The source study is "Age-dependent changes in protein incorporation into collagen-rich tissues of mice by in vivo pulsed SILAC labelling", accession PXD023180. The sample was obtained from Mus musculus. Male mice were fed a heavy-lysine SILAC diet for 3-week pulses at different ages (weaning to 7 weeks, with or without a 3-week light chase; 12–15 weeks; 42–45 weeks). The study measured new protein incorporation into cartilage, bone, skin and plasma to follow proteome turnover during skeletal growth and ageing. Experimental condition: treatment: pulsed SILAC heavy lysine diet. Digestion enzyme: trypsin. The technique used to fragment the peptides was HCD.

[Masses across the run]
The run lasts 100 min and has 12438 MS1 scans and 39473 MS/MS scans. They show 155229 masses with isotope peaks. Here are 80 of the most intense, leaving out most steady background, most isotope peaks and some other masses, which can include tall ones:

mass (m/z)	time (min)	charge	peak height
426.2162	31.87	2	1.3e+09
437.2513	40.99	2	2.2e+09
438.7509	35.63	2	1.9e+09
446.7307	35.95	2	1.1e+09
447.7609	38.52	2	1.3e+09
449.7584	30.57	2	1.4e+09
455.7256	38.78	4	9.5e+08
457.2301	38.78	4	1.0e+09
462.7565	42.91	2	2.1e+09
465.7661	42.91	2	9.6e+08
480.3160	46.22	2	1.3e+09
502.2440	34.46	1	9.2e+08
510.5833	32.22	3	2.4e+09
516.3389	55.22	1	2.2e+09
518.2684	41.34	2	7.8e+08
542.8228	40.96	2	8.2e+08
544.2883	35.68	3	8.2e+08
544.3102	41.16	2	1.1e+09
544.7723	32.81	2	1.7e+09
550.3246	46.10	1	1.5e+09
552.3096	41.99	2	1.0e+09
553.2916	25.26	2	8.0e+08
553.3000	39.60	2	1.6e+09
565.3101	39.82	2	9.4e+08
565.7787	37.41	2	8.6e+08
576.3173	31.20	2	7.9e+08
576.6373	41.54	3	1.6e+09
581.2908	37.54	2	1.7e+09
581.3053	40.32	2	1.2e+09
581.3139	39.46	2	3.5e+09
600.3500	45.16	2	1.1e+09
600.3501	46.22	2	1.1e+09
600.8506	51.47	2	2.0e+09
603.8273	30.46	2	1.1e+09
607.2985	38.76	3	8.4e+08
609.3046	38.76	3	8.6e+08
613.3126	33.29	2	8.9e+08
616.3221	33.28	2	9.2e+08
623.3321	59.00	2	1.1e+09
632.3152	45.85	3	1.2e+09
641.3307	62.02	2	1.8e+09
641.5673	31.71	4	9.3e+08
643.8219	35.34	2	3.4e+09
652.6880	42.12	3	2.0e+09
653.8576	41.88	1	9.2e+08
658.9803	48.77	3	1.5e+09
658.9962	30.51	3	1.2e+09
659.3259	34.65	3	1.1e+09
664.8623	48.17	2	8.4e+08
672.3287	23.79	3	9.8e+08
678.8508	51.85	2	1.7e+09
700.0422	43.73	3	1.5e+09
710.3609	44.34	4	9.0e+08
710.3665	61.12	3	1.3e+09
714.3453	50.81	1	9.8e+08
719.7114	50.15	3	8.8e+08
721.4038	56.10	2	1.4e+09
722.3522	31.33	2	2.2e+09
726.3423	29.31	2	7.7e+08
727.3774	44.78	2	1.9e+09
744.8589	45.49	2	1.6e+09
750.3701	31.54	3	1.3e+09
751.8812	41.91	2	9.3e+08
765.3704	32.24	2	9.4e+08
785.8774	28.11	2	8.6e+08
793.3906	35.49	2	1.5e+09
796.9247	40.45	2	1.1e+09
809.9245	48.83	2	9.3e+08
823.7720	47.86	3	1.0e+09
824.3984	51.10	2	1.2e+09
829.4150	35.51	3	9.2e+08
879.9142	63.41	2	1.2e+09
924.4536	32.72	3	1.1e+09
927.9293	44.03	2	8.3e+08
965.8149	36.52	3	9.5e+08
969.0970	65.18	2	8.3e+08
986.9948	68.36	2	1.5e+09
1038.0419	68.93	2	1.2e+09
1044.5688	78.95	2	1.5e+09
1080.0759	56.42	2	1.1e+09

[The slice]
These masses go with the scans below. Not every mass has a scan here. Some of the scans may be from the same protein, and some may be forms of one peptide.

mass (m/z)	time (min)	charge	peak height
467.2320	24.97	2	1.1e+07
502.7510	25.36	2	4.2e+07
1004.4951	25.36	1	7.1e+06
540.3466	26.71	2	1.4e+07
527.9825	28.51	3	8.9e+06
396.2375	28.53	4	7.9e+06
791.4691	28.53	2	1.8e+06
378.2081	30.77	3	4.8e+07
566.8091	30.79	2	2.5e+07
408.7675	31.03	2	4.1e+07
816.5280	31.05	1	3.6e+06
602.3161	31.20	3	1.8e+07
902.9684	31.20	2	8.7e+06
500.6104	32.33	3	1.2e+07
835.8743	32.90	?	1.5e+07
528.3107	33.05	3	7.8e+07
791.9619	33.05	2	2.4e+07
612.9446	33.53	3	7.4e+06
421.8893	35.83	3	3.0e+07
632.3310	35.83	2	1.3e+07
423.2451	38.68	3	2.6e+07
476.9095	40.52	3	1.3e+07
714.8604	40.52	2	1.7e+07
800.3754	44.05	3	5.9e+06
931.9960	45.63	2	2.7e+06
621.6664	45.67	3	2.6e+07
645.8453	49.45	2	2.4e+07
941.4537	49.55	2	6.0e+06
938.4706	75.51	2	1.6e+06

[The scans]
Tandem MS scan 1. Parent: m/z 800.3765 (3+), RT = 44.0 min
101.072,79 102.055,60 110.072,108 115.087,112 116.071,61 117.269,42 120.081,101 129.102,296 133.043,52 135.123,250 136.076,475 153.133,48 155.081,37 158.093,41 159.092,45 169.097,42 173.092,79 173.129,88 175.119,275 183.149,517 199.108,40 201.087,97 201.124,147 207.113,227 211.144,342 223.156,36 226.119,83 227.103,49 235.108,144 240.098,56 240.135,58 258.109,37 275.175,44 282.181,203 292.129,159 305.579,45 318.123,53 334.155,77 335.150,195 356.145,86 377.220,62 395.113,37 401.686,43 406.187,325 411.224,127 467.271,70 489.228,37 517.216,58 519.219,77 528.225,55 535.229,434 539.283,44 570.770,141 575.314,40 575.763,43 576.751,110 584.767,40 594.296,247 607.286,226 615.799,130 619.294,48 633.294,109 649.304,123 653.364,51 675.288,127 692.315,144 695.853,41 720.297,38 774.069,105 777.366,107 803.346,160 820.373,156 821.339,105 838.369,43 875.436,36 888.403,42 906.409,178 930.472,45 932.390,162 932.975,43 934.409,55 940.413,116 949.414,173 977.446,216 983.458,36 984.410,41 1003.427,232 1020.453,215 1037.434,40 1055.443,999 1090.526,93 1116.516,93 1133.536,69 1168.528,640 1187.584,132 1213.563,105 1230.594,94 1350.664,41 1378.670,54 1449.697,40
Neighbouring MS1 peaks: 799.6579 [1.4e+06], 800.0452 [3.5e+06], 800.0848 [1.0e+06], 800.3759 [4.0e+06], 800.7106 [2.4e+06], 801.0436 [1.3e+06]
Sequence: AYTGREFDDLPLAEQ[Deamidated]REAC[Carbamidomethyl]R via the M+1 peak [strong, 90%]
Annotation: 1055.443 is b9 | 1168.528 is b10 | 183.149 is internal LP-CO | 136.076 is imm Y | 535.229 is y4 | 211.144 is internal LP | 406.187 is y3 | 175.119 is y1 | 1003.427 is y8-NH3 | 207.113 is a2 | 607.286 is y10-NH3²⁺ | 1020.453 is y8 | 282.181 is internal PLA | 335.150 is y2 | 949.414 is y7 | 932.390 is y7-NH3 | 803.346 is y6-NH3 | 820.373 is y6 | 235.108 is b2 | 615.799 is y10²⁺ | 411.224 is internal PLAE | 940.413 is b8 | 633.294 is b11²⁺ | 1213.563 is y10-NH3 | 120.081 is imm F | 201.087 is internal AE | 1230.594 is y10 | 1116.516 is y9-NH3 | 173.092 is internal AE-CO | 519.219 is b9-H2O²⁺ | 1133.536 is y9 | 102.055 is imm E | 517.216 is y4-H2O | 528.225 is b9²⁺ | 1378.670 is b12 | 318.123 is y2-NH3 | 133.043 is imm C(cam) | 575.763 is b10-H2O²⁺ | 401.686 is y6-H2O²⁺ | 1350.664 is a12 | 158.093 is y1-NH3 | 1449.697 is b13 | 1037.434 is b9-H2O | 584.767 is b10²⁺

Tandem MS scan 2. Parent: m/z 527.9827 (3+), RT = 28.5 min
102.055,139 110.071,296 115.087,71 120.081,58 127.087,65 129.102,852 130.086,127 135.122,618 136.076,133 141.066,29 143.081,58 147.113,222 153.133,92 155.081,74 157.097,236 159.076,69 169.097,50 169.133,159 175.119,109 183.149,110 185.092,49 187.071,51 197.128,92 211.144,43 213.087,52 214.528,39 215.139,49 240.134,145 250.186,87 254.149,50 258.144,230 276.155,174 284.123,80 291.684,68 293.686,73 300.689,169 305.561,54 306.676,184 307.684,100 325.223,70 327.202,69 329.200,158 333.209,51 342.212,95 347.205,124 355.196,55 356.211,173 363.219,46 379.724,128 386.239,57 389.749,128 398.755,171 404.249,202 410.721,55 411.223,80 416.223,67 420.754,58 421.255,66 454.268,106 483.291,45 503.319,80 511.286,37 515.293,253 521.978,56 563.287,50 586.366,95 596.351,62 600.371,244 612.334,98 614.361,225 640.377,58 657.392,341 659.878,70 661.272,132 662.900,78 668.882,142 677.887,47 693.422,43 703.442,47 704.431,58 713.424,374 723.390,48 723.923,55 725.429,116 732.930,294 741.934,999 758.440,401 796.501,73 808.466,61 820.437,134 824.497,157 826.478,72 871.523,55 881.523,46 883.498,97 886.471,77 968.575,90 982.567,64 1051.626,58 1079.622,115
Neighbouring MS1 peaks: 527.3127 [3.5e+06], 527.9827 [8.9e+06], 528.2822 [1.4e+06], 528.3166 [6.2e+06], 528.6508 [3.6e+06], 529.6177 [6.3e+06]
Sequence: VGTTRVPLTGPVKEK [very strong, 99%]
Annotation: 741.934 is y14²⁺ | 129.102 is a2 | 758.440 is y7 | 713.424 is y13²⁺ | 657.392 is y6 | 732.930 is y14-H2O²⁺ | 515.293 is b5 | 600.371 is y5 | 157.097 is b2 | 258.144 is b3 | 614.361 is b6 | 147.113 is y1 | 404.249 is y3 | 276.155 is y2 | 356.211 is b7²⁺ | 300.689 is y5²⁺ | 169.133 is internal VP-CO | 329.200 is y6²⁺ | 824.497 is b8 | 240.134 is b3-H2O | 102.055 is imm E | 379.724 is y7²⁺ | 130.086 is y1-NH3 | 347.205 is b7-H2O²⁺ | 1079.622 is b11 | 183.149 is internal PL-CO | 454.268 is b9-H2O²⁺ | 307.684 is b6²⁺ | 586.366 is a6 | 197.128 is internal VP | 968.575 is y9 | 503.319 is y4 | 662.900 is y12²⁺ | 155.081 is internal GP | 796.501 is a8 | 325.223 is internal PVK | 159.076 is internal GT | 291.684 is y5-H2O²⁺ | 416.223 is internal GTTR | 127.087 is internal GP-CO | 982.567 is b10 | 596.351 is b6-H2O | 1051.626 is a11 | 386.239 is y3-H2O | 521.978 is prec-H2O³⁺ | 355.196 is internal TGPV | 871.523 is y8 | 254.149 is internal GPV | 215.139 is internal LT | 211.144 is internal PL | 141.066 is internal GT-H2O

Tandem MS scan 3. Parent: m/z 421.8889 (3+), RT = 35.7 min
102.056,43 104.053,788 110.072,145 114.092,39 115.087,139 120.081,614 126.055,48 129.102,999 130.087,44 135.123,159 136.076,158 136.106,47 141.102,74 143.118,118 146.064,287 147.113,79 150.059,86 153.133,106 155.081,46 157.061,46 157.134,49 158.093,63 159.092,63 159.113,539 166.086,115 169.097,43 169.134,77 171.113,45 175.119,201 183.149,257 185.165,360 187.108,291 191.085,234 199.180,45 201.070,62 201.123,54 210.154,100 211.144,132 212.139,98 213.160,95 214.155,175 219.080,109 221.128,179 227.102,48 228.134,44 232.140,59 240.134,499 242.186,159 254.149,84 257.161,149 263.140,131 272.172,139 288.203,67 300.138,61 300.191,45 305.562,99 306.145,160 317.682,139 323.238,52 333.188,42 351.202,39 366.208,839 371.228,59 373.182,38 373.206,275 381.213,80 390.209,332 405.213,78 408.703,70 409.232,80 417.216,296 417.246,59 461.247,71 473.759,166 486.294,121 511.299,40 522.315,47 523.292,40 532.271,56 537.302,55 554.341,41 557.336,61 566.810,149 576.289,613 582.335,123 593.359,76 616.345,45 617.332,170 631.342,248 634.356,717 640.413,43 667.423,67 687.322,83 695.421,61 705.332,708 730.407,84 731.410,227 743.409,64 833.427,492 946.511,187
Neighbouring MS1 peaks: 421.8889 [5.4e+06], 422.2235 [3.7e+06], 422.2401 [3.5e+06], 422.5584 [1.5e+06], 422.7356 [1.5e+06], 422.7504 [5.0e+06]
Sequence: MSVIKEWGTGR [very strong, 99%]
Annotation: 104.053 is imm M | 705.332 is y6 | 576.289 is y5 | 833.427 is y7 | 390.209 is y4 | 417.216 is y7²⁺ | 191.085 is a2 | 175.119 is y1 | 946.511 is y8 | 473.759 is y8²⁺ | 566.810 is y10²⁺ | 219.080 is b2 | 687.322 is y6-H2O | 408.703 is y7-NH3²⁺ | 158.093 is y1-NH3 | 159.092 is imm W | 201.070 is b2-H2O | 300.138 is b3-H2O | 232.140 is y2 | 371.228 is internal IKE | 300.191 is internal SVI | 102.056 is imm E | 333.188 is y3 | 523.292 is y9²⁺ | 373.182 is y4-NH3

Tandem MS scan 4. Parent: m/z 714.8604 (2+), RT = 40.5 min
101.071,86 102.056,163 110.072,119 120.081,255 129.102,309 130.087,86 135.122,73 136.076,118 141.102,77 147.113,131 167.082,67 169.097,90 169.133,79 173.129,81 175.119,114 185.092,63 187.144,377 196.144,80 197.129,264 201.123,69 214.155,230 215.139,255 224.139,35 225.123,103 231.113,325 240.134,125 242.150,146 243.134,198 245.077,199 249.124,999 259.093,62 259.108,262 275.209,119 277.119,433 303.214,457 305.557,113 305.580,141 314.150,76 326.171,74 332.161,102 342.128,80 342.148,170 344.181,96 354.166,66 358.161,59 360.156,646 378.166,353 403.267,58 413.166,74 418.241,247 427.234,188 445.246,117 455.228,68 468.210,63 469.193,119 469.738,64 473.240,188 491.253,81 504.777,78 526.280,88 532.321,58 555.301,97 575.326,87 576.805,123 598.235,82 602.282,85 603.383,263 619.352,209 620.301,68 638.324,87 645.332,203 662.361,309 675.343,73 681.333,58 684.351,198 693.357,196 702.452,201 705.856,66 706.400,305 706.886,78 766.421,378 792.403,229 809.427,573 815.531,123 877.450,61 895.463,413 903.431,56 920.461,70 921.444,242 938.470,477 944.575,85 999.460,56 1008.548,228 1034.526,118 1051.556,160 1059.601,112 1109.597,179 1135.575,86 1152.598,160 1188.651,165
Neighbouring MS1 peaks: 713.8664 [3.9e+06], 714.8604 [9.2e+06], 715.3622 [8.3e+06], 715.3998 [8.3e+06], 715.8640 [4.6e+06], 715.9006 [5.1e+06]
Sequence: EFTLEFSR[Deamidated]DRK [strong, 90%]
Annotation: 249.124 is a2 | 360.156 is b3-H2O | 809.427 is y6 | 938.470 is y7 | 303.214 is y2 | 277.119 is b2 | 187.144 is internal TL-CO | 378.166 is b3 | 662.361 is y5 | 129.102 is y1-H2O | 197.129 is internal TL-H2O | 259.108 is b2-H2O | 120.081 is imm F | 215.139 is internal TL | 418.241 is y3 | 921.444 is y7-NH3 | 792.403 is y6-NH3 | 645.332 is y5-NH3 | 243.134 is internal LE | 473.240 is b4-H2O | 102.056 is a1 | 1051.556 is y8 | 1152.598 is y9 | 147.113 is y1 | 576.805 is y9²⁺ | 1034.526 is y8-NH3 | 225.123 is internal LE-H2O | 344.181 is internal TLE | 526.280 is y8²⁺ | 575.326 is y4 | 1135.575 is y9-NH3 | 130.087 is y1-NH3 | 602.282 is b5-H2O | 491.253 is b4 | 326.171 is internal TLE-H2O | 920.461 is y7-H2O | 705.856 is prec-H2O²⁺ | 469.738 is y7²⁺

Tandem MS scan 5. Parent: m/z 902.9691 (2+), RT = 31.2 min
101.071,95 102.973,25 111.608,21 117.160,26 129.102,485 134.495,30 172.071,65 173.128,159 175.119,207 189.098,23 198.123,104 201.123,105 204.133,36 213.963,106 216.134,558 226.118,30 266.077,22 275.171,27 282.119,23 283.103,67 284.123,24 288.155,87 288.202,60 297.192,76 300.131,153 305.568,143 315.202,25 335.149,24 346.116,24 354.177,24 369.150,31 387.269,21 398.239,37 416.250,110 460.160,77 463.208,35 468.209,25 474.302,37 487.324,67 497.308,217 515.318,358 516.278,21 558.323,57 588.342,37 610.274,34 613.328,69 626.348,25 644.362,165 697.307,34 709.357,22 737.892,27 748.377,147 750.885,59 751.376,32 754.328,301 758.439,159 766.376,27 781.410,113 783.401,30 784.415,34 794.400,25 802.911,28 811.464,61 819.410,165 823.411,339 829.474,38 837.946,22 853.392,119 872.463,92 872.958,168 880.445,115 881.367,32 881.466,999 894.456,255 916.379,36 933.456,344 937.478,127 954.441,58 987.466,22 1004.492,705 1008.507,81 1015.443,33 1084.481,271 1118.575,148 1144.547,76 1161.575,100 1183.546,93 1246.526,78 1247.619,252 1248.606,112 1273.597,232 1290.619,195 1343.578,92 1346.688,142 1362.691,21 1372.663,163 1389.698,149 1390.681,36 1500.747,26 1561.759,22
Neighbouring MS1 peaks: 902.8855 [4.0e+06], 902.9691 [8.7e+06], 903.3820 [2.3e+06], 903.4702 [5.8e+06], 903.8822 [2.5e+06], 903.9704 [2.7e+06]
Sequence: SLSKVER[Deamidated]ANAC[Carbamidomethyl]NSVIR [strong, 90%]
Annotation: 1004.492 is y9 | 515.318 is b5 | 933.456 is y8 | 894.456 is prec-NH3²⁺ | 1273.597 is y11-NH3 | 497.308 is b5-H2O | 175.119 is y1 | 1290.619 is y11 | 819.410 is y7 | 644.362 is b6 | 1372.663 is y12-NH3 | 173.128 is a2 | 1389.698 is y12 | 748.377 is y6 | 416.250 is b4 | 201.123 is b2 | 1161.575 is y10 | 288.155 is b3 | 460.160 is internal NAC[Carbamidomethyl]N | 1144.547 is y10-NH3 | 297.192 is internal SKV-H2O | 487.324 is a5 | 288.202 is y2 | 750.885 is y13-NH3²⁺ | 588.342 is y5 | 474.302 is y4 | 398.239 is b4-H2O | 784.415 is b7-NH3 | 802.911 is y14²⁺ | 1500.747 is y13-NH3 | 315.202 is internal SKV | 794.400 is y14-NH3²⁺ | 626.348 is b6-H2O | 346.116 is internal NAC[Carbamidomethyl] | 987.466 is y9-NH3 | 387.269 is y3

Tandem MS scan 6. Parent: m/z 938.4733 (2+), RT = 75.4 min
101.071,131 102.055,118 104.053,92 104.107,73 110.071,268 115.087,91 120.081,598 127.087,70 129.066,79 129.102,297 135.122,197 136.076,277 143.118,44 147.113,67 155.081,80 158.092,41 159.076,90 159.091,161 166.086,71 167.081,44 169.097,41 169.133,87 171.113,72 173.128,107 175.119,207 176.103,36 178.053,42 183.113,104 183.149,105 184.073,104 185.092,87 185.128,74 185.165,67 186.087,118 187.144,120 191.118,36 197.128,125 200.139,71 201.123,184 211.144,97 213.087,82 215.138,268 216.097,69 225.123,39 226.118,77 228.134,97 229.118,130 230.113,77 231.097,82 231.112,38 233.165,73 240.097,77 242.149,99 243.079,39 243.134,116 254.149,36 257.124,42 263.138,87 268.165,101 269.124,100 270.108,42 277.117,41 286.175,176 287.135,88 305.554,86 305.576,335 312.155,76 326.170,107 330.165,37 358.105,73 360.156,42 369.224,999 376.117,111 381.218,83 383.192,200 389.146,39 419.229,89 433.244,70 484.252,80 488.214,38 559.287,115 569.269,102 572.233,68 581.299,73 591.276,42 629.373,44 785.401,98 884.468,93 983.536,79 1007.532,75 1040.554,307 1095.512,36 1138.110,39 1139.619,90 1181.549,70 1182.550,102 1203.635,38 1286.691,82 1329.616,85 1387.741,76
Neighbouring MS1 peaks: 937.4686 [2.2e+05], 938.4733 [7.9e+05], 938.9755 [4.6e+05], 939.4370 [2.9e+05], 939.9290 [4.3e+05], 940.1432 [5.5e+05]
Sequence: EMDLTFVGVVGMLDPPR [very strong, 99%]
Annotation: 369.224 is y3 | 120.081 is imm F | 1040.554 is y10 | 175.119 is y1 | 102.055 is a1 | 376.117 is b3 | 326.170 is internal LDP | 785.401 is y7 | 884.468 is y8 | 104.053 is imm M | 1139.619 is y11 | 1286.691 is y12 | 484.252 is y4 | 983.536 is y9 | 312.155 is internal DLT-H2O | 1387.741 is y13 | 358.105 is b3-H2O | 572.233 is b5-H2O | 360.156 is internal MDL | 158.092 is y1-NH3 | 243.079 is b2-H2O | 330.165 is internal DLT

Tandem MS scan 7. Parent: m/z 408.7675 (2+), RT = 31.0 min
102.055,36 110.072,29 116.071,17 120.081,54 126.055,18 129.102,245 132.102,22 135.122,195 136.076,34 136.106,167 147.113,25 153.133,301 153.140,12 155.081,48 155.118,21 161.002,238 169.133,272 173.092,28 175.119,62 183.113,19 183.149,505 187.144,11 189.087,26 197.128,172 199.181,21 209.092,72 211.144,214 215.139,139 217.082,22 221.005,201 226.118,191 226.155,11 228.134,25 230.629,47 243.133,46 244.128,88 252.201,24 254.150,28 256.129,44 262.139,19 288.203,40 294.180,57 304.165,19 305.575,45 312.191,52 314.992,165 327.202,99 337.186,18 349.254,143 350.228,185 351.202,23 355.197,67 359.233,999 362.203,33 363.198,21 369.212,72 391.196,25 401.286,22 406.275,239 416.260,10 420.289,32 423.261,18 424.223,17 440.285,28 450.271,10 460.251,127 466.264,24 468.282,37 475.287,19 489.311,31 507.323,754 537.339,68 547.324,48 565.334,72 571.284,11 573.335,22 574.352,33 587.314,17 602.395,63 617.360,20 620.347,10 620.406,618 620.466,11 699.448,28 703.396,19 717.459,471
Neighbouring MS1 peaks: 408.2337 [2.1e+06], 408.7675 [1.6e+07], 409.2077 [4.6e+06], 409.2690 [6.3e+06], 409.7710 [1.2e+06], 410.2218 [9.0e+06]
Sequence: VPLTGPVK[Label:13C(6)] [very strong, 99%]
Annotation: 359.233 is y7²⁺ | 507.323 is y5 | 620.406 is y6 | 183.149 is internal PL-CO | 717.459 is y7 | 153.133 is y1 | 169.133 is a2 | 406.275 is y4 | 211.144 is internal PL | 135.122 is y1-H2O | 350.228 is y7-H2O²⁺ | 197.128 is b2 | 136.106 is y1-NH3 | 349.254 is y3 | 215.139 is internal LT | 565.334 is b6 | 369.212 is internal PLTG | 537.339 is a6 | 355.197 is internal TGPV | 602.395 is y6-H2O | 294.180 is internal PLT-H2O | 312.191 is internal PLT | 155.081 is internal GP | 547.324 is b6-H2O | 256.129 is internal TGP | 468.282 is b5 | 489.311 is y5-H2O | 254.150 is internal GPV | 699.448 is y7-H2O | 440.285 is a5 | 252.201 is y2 | 466.264 is internal PLTGP | 187.144 is internal LT-CO | 450.271 is b5-H2O

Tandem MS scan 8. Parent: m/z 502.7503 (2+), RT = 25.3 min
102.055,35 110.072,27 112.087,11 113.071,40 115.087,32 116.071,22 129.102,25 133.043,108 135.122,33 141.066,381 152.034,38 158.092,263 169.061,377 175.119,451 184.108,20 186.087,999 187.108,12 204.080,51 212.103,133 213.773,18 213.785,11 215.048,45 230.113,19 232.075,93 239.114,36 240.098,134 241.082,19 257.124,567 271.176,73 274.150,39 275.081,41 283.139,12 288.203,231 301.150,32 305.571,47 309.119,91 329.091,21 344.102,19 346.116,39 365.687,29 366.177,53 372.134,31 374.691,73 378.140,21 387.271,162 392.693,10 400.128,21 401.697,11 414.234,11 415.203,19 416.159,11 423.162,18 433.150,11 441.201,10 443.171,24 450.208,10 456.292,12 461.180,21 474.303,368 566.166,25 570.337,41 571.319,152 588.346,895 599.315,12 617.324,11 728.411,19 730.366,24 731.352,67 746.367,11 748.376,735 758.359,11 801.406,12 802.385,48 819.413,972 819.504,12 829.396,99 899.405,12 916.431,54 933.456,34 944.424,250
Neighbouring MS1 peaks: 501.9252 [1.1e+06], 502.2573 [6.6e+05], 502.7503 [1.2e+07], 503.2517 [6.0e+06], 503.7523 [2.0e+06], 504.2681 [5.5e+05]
Relative to scan 5, this peptide measures about 800.44 Da lighter. The peaks in common include that scan's y1, y2, y3, y4, y5, y6, y7 and y8.
Sequence: ANAC[Carbamidomethyl]NSVIR [very strong, 99%]
Annotation: 186.087 is b2 | 819.413 is y7 | 588.346 is y5 | 748.376 is y6 | 257.124 is b3 | 175.119 is y1 | 169.061 is b2-NH3 | 474.303 is y4 | 158.092 is a2 | 288.203 is y2 | 387.271 is y3 | 571.319 is y5-NH3 | 240.098 is b3-NH3 | 133.043 is imm C(cam) | 232.075 is internal AC[Carbamidomethyl] | 271.176 is y2-NH3 | 374.691 is y6²⁺ | 731.352 is y6-NH3 | 916.431 is y8-NH3 | 366.177 is y6-NH3²⁺ | 204.080 is internal AC[Carbamidomethyl]-CO | 802.385 is y7-NH3 | 275.081 is internal C[Carbamidomethyl]N | 570.337 is y5-H2O | 346.116 is internal NAC[Carbamidomethyl] | 239.114 is b3-H2O | 933.456 is y8 | 301.150 is internal NSV | 365.687 is y6-H2O²⁺ | 730.366 is y6-H2O | 461.180 is internal C[Carbamidomethyl]NSV | 400.128 is b4-NH3 | 801.406 is y7-H2O | 456.292 is y4-H2O | 187.108 is internal SV | 283.139 is internal NSV-H2O | 112.087 is imm R-NH3 | 414.234 is internal NSVI | 401.697 is y7-NH3²⁺ | 433.150 is internal AC[Carbamidomethyl]NS

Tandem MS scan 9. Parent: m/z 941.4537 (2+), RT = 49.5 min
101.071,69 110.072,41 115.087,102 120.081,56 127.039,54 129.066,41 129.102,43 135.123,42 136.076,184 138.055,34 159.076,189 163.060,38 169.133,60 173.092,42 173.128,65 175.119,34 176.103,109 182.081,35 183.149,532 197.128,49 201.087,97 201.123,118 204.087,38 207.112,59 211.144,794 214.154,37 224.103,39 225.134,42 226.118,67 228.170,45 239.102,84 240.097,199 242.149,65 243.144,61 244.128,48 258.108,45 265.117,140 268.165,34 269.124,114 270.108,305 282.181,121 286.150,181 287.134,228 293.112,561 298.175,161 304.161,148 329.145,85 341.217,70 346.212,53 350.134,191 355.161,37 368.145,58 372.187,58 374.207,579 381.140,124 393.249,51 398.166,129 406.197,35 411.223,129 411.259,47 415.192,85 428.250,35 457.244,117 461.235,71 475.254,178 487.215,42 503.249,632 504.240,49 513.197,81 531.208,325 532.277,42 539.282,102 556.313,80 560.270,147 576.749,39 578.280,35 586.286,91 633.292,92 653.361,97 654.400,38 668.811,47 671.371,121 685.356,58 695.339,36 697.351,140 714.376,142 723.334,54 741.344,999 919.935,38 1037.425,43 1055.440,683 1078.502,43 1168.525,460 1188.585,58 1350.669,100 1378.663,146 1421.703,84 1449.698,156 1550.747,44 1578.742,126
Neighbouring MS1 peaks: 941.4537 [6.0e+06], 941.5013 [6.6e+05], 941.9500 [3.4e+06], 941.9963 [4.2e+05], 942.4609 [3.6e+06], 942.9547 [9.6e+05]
Sequence: AYTGREFDDLPLAEQR[Deamidated] [weak, 40%]
Annotation: 1055.440 is b9 | 1168.525 is b10 | 287.134 is y2-NH3 | 159.076 is y1-NH3 | 136.076 is imm Y | 286.150 is y2-H2O | 1449.698 is b13 | 304.161 is y2 | 1378.663 is b12 | 714.376 is y6 | 697.351 is y6-NH3 | 411.223 is internal PLAE | 1578.742 is b14 | 282.181 is internal PLA | 176.103 is y1 | 539.282 is internal PLAEQ | 1350.669 is a12 | 633.292 is b11²⁺ | 329.145 is internal AEQ | 415.192 is y3-H2O | 1421.703 is a13 | 101.071 is imm Q | 207.112 is a2 | 120.081 is imm F | 504.240 is y4 | 1550.747 is a14 | 1037.425 is b9-H2O | 487.215 is y4-NH3

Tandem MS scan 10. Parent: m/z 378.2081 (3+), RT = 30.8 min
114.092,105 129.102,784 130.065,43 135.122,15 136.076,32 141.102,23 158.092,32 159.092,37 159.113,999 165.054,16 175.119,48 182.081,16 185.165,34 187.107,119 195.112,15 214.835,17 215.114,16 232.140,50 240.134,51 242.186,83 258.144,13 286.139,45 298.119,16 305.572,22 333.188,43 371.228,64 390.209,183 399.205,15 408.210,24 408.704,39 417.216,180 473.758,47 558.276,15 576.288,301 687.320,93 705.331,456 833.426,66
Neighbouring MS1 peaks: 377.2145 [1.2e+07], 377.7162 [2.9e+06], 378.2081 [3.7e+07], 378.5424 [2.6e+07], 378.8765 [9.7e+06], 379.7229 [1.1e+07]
Relative to scan 3, this peptide measures about 131.04 Da lighter. The peaks in common include scan 3's y2, y3, y4, y5, y6, y7, y7²⁺ and y8²⁺.
Sequence: SVIKEWGTGR [very strong, 99%]
Annotation: 159.113 is a2 | 705.331 is y6 | 576.288 is y5 | 390.209 is y4 | 417.216 is y7²⁺ | 187.107 is b2 | 687.320 is y6-H2O | 242.186 is internal IK | 833.426 is y7 | 371.228 is internal IKE | 240.134 is internal KE-H2O | 232.140 is y2 | 175.119 is y1 | 473.758 is y8²⁺ | 333.188 is y3 | 408.704 is y7-NH3²⁺ | 159.092 is imm W | 158.092 is y1-NH3 | 408.210 is y7-H2O²⁺ | 215.114 is y2-NH3 | 558.276 is y5-H2O | 258.144 is internal KE

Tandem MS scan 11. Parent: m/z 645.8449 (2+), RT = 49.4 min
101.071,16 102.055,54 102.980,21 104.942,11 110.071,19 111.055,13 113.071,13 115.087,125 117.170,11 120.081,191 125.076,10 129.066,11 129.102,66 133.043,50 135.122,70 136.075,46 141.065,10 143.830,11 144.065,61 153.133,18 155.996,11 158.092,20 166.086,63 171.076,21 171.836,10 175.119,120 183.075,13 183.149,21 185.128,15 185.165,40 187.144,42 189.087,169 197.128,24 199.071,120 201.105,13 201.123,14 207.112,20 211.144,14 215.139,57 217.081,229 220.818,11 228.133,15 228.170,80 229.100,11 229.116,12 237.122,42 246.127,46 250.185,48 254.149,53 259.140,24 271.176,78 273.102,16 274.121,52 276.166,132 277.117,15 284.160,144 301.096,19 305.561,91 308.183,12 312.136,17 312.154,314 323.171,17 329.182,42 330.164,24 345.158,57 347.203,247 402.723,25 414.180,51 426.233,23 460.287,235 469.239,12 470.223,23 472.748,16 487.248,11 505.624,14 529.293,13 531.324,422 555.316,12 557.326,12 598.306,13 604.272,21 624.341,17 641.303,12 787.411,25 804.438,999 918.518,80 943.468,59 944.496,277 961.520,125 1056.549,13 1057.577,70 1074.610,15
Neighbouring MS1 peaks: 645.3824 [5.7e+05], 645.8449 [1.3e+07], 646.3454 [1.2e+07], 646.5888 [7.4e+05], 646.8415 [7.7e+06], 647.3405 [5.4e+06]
Sequence: DTLR[Deamidated]C[Carbamidomethyl]LALATR [strong, 90%]
Annotation: 804.438 is y7 | 531.324 is y5 | 312.154 is b3-H2O | 347.203 is y3 | 460.287 is y4 | 217.081 is b2 | 189.087 is a2 | 276.166 is y2 | 961.520 is y8 | 199.071 is b2-H2O | 175.119 is y1 | 271.176 is internal LR[Deamidated] | 1057.577 is y9-NH3 | 345.158 is internal C[Carbamidomethyl]LA | 215.139 is internal TL | 274.121 is internal C[Carbamidomethyl]L | 133.043 is imm C(cam) | 246.127 is internal C[Carbamidomethyl]L-CO | 187.144 is internal TL-CO | 402.723 is y7²⁺ | 787.411 is y7-NH3 | 259.140 is y2-NH3 | 330.164 is b3 | 197.128 is internal TL-H2O | 470.223 is b4-NH3 | 158.092 is y1-NH3 | 472.748 is b8²⁺ | 1074.610 is y9 | 185.128 is internal LA | 529.293 is y9-NH3²⁺ | 469.239 is b4-H2O | 487.248 is b4

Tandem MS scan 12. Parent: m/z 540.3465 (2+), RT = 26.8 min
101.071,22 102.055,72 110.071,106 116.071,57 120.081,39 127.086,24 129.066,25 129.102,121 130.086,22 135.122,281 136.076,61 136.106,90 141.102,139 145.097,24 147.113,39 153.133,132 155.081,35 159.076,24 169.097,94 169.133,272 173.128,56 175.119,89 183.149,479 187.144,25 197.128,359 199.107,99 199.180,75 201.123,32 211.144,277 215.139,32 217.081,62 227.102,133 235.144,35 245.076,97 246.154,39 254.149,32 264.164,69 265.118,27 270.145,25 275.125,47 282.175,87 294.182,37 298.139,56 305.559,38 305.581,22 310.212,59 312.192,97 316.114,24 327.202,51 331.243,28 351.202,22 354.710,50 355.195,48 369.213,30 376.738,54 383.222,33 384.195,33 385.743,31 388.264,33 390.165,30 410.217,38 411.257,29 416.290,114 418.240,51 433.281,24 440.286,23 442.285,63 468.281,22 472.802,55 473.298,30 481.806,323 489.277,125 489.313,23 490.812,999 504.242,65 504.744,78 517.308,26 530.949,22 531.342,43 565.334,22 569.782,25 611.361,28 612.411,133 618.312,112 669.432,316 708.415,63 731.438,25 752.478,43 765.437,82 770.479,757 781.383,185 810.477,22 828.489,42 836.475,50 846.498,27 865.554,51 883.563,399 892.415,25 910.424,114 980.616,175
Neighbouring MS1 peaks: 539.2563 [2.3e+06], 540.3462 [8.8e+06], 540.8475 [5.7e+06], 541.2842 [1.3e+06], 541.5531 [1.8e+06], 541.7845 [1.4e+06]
Against scan 7, the neutral mass is about 263.16 Da heavier. The peaks in common include that scan's b2, b5, b6 and y1. Moved by the same mass: that scan's y3 to 612.411 (y5 here), y4 to 669.432 (y6 here), y5 to 770.479 (y7 here), y6 to 883.563 (y8 here), y7 to 980.616 (y9 here).
Sequence: VPLTGPVK[Label:13C(6)]EK[Label:13C(6)] [very strong, 99%]
Annotation: 490.812 is y9²⁺ | 770.479 is y7 | 183.149 is internal PL-CO | 883.563 is y8 | 197.128 is b2 | 481.806 is y9-H2O²⁺ | 669.432 is y6 | 135.122 is y1-H2O | 211.144 is internal PL | 169.133 is a2 | 980.616 is y9 | 612.411 is y5 | 153.133 is y1 | 416.290 is y3 | 312.192 is internal PLT | 136.106 is y1-NH3 | 282.175 is y2 | 102.055 is imm E | 264.164 is y2-H2O | 442.285 is y8²⁺ | 310.212 is b3 | 376.738 is y7-H2O²⁺ | 865.554 is y8-H2O | 355.195 is internal TGPV | 531.342 is prec-H2O²⁺ | 294.182 is internal PLT-H2O | 155.081 is internal GP | 388.264 is internal GPVK[Label:13C(6)] | 254.149 is internal GPV | 215.139 is internal LT | 385.743 is y7²⁺ | 369.213 is internal PLTG | 411.257 is b4 | 331.243 is internal PVK[Label:13C(6)] | 187.144 is internal LT-CO | 127.086 is internal GP-CO | 433.281 is y8-H2O²⁺ | 159.076 is internal TG | 440.286 is a5 | 565.334 is b6 | 468.281 is b5

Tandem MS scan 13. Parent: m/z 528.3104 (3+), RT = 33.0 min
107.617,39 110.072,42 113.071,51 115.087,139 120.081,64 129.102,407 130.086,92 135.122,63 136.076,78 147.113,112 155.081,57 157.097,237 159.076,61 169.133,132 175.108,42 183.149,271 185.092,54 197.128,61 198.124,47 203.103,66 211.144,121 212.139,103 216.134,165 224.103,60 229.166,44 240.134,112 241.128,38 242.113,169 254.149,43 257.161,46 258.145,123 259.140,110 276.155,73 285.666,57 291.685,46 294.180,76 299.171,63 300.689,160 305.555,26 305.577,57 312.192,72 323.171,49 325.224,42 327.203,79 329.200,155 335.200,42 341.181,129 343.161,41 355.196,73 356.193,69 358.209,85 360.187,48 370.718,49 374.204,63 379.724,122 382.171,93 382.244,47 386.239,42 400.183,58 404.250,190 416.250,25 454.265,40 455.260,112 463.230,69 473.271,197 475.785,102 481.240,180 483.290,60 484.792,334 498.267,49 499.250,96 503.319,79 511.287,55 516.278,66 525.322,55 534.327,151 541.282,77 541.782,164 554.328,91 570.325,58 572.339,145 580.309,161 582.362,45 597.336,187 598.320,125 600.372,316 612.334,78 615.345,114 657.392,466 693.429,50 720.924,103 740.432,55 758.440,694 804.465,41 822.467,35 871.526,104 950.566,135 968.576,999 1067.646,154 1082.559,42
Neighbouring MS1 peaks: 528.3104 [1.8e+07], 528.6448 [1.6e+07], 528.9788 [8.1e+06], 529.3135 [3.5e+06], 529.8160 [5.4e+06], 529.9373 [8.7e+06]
Against scan 2, this peptide measures about 0.98 Da heavier. Recurring here: scan 2's y5, y5²⁺, y6, y6²⁺, y7, y7²⁺, y8 and y9. Shifted by that mass: that scan's b5 to 516.278, b6 to 615.345.
Sequence: VGTTR[Deamidated]VPLTGPVKEK [strong, 90%]
Annotation: 968.576 is y9 | 758.440 is y7 | 657.392 is y6 | 129.102 is a2 | 484.792 is y9²⁺ | 600.372 is y5 | 183.149 is internal PL-CO | 157.097 is b2 | 404.250 is y3 | 597.336 is b6-H2O | 300.689 is y5²⁺ | 329.200 is y6²⁺ | 1067.646 is y10 | 534.327 is y10²⁺ | 950.566 is y9-H2O | 169.133 is internal VP-CO | 341.181 is b4-H2O | 598.320 is b6-NH3 | 258.145 is b3 | 379.724 is y7²⁺ | 211.144 is internal PL | 615.345 is b6 | 455.260 is b9-NH3²⁺ | 240.134 is b3-H2O | 147.113 is y1 | 259.140 is internal TR[Deamidated] | 871.526 is y8 | 475.785 is y9-H2O²⁺ | 499.250 is b5-NH3 | 130.086 is y1-NH3 | 358.209 is internal TR[Deamidated]V | 503.319 is y4 | 294.180 is internal PLT-H2O | 355.196 is internal TGPV | 276.155 is y2 | 312.192 is internal PLT | 203.103 is internal TT | 516.278 is b5 | 299.171 is b6-H2O²⁺ | 159.076 is internal GT | 197.128 is internal VP | 155.081 is internal GP | 525.322 is y10-H2O²⁺ | 740.432 is y7-H2O | 185.092 is internal TT-H2O | 498.267 is b5-H2O | 370.718 is y7-H2O²⁺ | 360.187 is internal TTR[Deamidated] | 382.244 is internal GPVK | 257.161 is internal R[Deamidated]V | 291.685 is y5-H2O²⁺ | 582.362 is y5-H2O | 229.166 is internal R[Deamidated]V-CO | 254.149 is internal GPV | 325.224 is internal PVK | 386.239 is y3-H2O | 175.108 is internal TT-CO | 454.265 is internal PVKE | 241.128 is internal TR[Deamidated]-H2O

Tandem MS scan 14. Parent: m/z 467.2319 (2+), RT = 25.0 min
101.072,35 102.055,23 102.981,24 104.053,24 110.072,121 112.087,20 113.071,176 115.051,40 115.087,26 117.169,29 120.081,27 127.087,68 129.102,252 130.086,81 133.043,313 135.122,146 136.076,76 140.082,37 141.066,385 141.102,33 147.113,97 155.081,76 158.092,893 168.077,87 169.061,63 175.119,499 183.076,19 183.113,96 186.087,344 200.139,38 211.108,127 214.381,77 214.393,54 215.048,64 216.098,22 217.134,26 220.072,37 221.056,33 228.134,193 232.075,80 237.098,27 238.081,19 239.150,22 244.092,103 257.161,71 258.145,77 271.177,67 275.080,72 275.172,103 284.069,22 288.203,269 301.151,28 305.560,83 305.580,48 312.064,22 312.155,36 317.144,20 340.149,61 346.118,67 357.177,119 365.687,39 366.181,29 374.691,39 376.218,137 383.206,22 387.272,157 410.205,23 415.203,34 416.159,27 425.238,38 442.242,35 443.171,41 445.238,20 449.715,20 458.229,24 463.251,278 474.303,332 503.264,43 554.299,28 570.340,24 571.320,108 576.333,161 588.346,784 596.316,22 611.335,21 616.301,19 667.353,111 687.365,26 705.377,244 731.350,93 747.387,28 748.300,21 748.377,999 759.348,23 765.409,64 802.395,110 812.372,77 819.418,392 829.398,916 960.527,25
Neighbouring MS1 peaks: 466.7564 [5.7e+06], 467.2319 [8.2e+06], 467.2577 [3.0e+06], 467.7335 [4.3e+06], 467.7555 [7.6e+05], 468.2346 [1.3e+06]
Relative to scan 8, this peptide measures about 71.04 Da lighter. Recurring here: that scan's y1, y2, y3, y4, y5, y6, y6²⁺ and y7. Shifted by that mass: that scan's b3 to 186.087 (b2 here).
Sequence: NAC[Carbamidomethyl]NSVIR [very strong, 99%]
Annotation: 748.377 is y6 | 158.092 is a2 | 588.346 is y5 | 175.119 is y1 | 819.418 is y7 | 186.087 is b2 | 474.303 is y4 | 133.043 is imm C(cam) | 288.203 is y2 | 387.272 is y3 | 802.395 is y7-NH3 | 571.320 is y5-NH3 | 731.350 is y6-NH3 | 168.077 is b2-H2O | 232.075 is internal AC[Carbamidomethyl] | 275.080 is internal C[Carbamidomethyl]N | 346.118 is b3 | 271.177 is y2-NH3 | 169.061 is b2-NH3 | 365.687 is y6-H2O²⁺ | 374.691 is y6²⁺ | 366.181 is y6-NH3²⁺ | 301.151 is internal NSV | 570.340 is y5-H2O | 458.229 is prec-H2O²⁺ | 759.348 is b7 | 112.087 is imm R-NH3

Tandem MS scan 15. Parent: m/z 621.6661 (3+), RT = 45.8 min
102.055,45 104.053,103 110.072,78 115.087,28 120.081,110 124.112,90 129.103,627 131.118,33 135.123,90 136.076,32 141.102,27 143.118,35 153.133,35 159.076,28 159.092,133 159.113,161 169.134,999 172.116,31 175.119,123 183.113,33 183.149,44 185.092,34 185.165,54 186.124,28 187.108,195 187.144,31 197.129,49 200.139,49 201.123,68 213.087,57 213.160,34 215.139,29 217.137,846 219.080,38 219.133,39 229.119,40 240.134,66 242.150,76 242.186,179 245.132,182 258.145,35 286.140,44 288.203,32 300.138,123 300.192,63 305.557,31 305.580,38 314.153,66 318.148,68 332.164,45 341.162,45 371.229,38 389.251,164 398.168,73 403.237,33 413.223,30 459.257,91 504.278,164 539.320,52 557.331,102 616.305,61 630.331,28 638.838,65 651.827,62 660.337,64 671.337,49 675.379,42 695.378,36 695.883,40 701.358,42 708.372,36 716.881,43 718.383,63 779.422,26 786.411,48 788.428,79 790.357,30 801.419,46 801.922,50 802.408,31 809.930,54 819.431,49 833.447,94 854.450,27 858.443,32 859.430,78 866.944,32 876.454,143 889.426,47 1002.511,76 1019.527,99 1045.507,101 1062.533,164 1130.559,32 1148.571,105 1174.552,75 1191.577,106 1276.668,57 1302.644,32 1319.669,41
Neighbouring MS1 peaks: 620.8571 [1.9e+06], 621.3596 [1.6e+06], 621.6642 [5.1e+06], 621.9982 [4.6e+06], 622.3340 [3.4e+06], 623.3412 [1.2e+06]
Sequence: IMSVIKEWGTGR[Deamidated]DTLR [strong, 90%]
Annotation: 217.137 is a2 | 245.132 is b2 | 389.251 is y3 | 504.278 is y4 | 1062.533 is y9 | 876.454 is y8 | 159.092 is imm W | 300.138 is internal MSV-H2O | 175.119 is y1 | 1191.577 is y10 | 104.053 is imm M | 1045.507 is y9-NH3 | 859.430 is y8-NH3 | 1174.552 is y10-NH3 | 318.148 is internal MSV | 314.153 is b3-H2O | 660.337 is y11²⁺ | 718.383 is y6 | 300.192 is internal SVI | 651.827 is y11-NH3²⁺ | 809.930 is y14²⁺ | 819.431 is y7 | 801.419 is y7-H2O | 332.164 is b3 | 102.055 is imm E | 716.881 is y12²⁺ | 701.358 is y6-NH3 | 1319.669 is y11 | 371.229 is internal IKE | 708.372 is y12-NH3²⁺ | 288.203 is y2 | 866.944 is y15-NH3²⁺ | 1302.644 is y11-NH3 | 858.443 is y8-H2O | 802.408 is y7-NH3 | 413.223 is b4-H2O | 186.124 is y3-H2O²⁺

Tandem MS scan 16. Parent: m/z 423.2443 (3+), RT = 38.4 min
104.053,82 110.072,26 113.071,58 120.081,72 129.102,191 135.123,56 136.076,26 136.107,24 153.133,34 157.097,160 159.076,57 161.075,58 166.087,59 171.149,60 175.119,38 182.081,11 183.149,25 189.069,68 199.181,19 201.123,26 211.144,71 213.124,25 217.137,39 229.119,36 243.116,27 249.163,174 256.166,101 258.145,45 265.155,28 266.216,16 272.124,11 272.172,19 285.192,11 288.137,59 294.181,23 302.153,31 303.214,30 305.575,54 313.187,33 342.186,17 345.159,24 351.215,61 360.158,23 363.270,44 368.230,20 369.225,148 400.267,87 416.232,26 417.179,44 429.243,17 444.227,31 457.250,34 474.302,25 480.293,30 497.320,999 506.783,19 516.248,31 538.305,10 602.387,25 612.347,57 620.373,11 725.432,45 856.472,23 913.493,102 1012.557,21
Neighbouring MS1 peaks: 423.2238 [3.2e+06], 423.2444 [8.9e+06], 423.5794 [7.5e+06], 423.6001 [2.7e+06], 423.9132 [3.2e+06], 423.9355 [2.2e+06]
Sequence: VGVVGMLDPPRK [very strong, 99%]
Annotation: 497.320 is y4 | 129.102 is a2 | 249.163 is y4²⁺ | 157.097 is b2 | 913.493 is y8 | 256.166 is b3 | 400.267 is y3 | 104.053 is imm M | 189.069 is internal GM | 351.215 is internal PPR | 288.137 is internal VGM | 161.075 is internal GM-CO | 612.347 is y5 | 725.432 is y6 | 417.179 is internal GMLD | 229.119 is internal LD | 457.250 is y8²⁺ | 313.187 is internal GVVG | 302.153 is internal GML | 303.214 is y2 | 480.293 is y4-NH3 | 201.123 is internal LD-CO | 856.472 is y7 | 360.158 is internal MLD | 1012.557 is y9 | 506.783 is y9²⁺

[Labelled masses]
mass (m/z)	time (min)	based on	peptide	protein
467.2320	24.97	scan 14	NAC[Carbamidomethyl]NSVIR	Atp2a1
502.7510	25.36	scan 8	ANAC[Carbamidomethyl]NSVIR	Atp2a1
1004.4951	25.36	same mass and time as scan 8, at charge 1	ANAC[Carbamidomethyl]NSVIR	Atp2a1
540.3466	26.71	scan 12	VPLTGPVK[Label:13C(6)]EK[Label:13C(6)]	Atp2a1
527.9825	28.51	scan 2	VGTTRVPLTGPVKEK	Atp2a1
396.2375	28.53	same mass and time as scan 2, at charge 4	VGTTRVPLTGPVKEK	Atp2a1
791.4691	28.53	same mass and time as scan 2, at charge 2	VGTTRVPLTGPVKEK	Atp2a1
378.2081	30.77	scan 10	SVIKEWGTGR	Atp2a1
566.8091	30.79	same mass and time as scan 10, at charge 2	SVIKEWGTGR	Atp2a1
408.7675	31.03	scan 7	VPLTGPVK[Label:13C(6)]	Atp2a1
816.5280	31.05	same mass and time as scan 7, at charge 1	VPLTGPVK[Label:13C(6)]	Atp2a1
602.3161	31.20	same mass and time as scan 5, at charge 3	SLSKVER[Deamidated]ANAC[Carbamidomethyl]NSVIR	Atp2a1
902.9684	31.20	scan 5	SLSKVER[Deamidated]ANAC[Carbamidomethyl]NSVIR	Atp2a1
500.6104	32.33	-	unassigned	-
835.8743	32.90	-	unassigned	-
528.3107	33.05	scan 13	VGTTR[Deamidated]VPLTGPVKEK	Atp2a1
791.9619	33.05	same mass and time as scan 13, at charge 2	VGTTR[Deamidated]VPLTGPVKEK	Atp2a1
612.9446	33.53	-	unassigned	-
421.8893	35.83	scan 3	MSVIKEWGTGR	Atp2a1
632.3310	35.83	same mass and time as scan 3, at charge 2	MSVIKEWGTGR	Atp2a1
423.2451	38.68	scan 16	VGVVGMLDPPRK	Atp2a1
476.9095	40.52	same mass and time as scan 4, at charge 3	EFTLEFSR[Deamidated]DRK	Atp2a1 (or a close relative)
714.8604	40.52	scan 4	EFTLEFSR[Deamidated]DRK	Atp2a1 (or a close relative)
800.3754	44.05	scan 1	AYTGREFDDLPLAEQ[Deamidated]REAC[Carbamidomethyl]R via the M+1 peak	Atp2a1
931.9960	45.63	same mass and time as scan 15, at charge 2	IMSVIKEWGTGR[Deamidated]DTLR	Atp2a1
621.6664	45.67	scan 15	IMSVIKEWGTGR[Deamidated]DTLR	Atp2a1
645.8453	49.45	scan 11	DTLR[Deamidated]C[Carbamidomethyl]LALATR	Atp2a1 (or a close relative)
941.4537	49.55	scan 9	AYTGREFDDLPLAEQR[Deamidated] (only a guess)	Atp2a1, if the peptide is right
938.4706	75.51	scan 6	EMDLTFVGVVGMLDPPR	Atp2a1

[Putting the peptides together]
- Scans 1, 2, 3, 4, 5, 6, 7, 8, 10, 11, 12, 13, 14, 15 and 16: 14 peptides of Sarcoplasmic/endoplasmic reticulum calcium ATPase 1 (Atp2a1, Q8R429). These scans cover residues 461-476, 482-492, 530-567, 588-605 and 652-671 of its 994 residues. 2 of the peptides could also come from a close relative. Scan 9 may belong here too.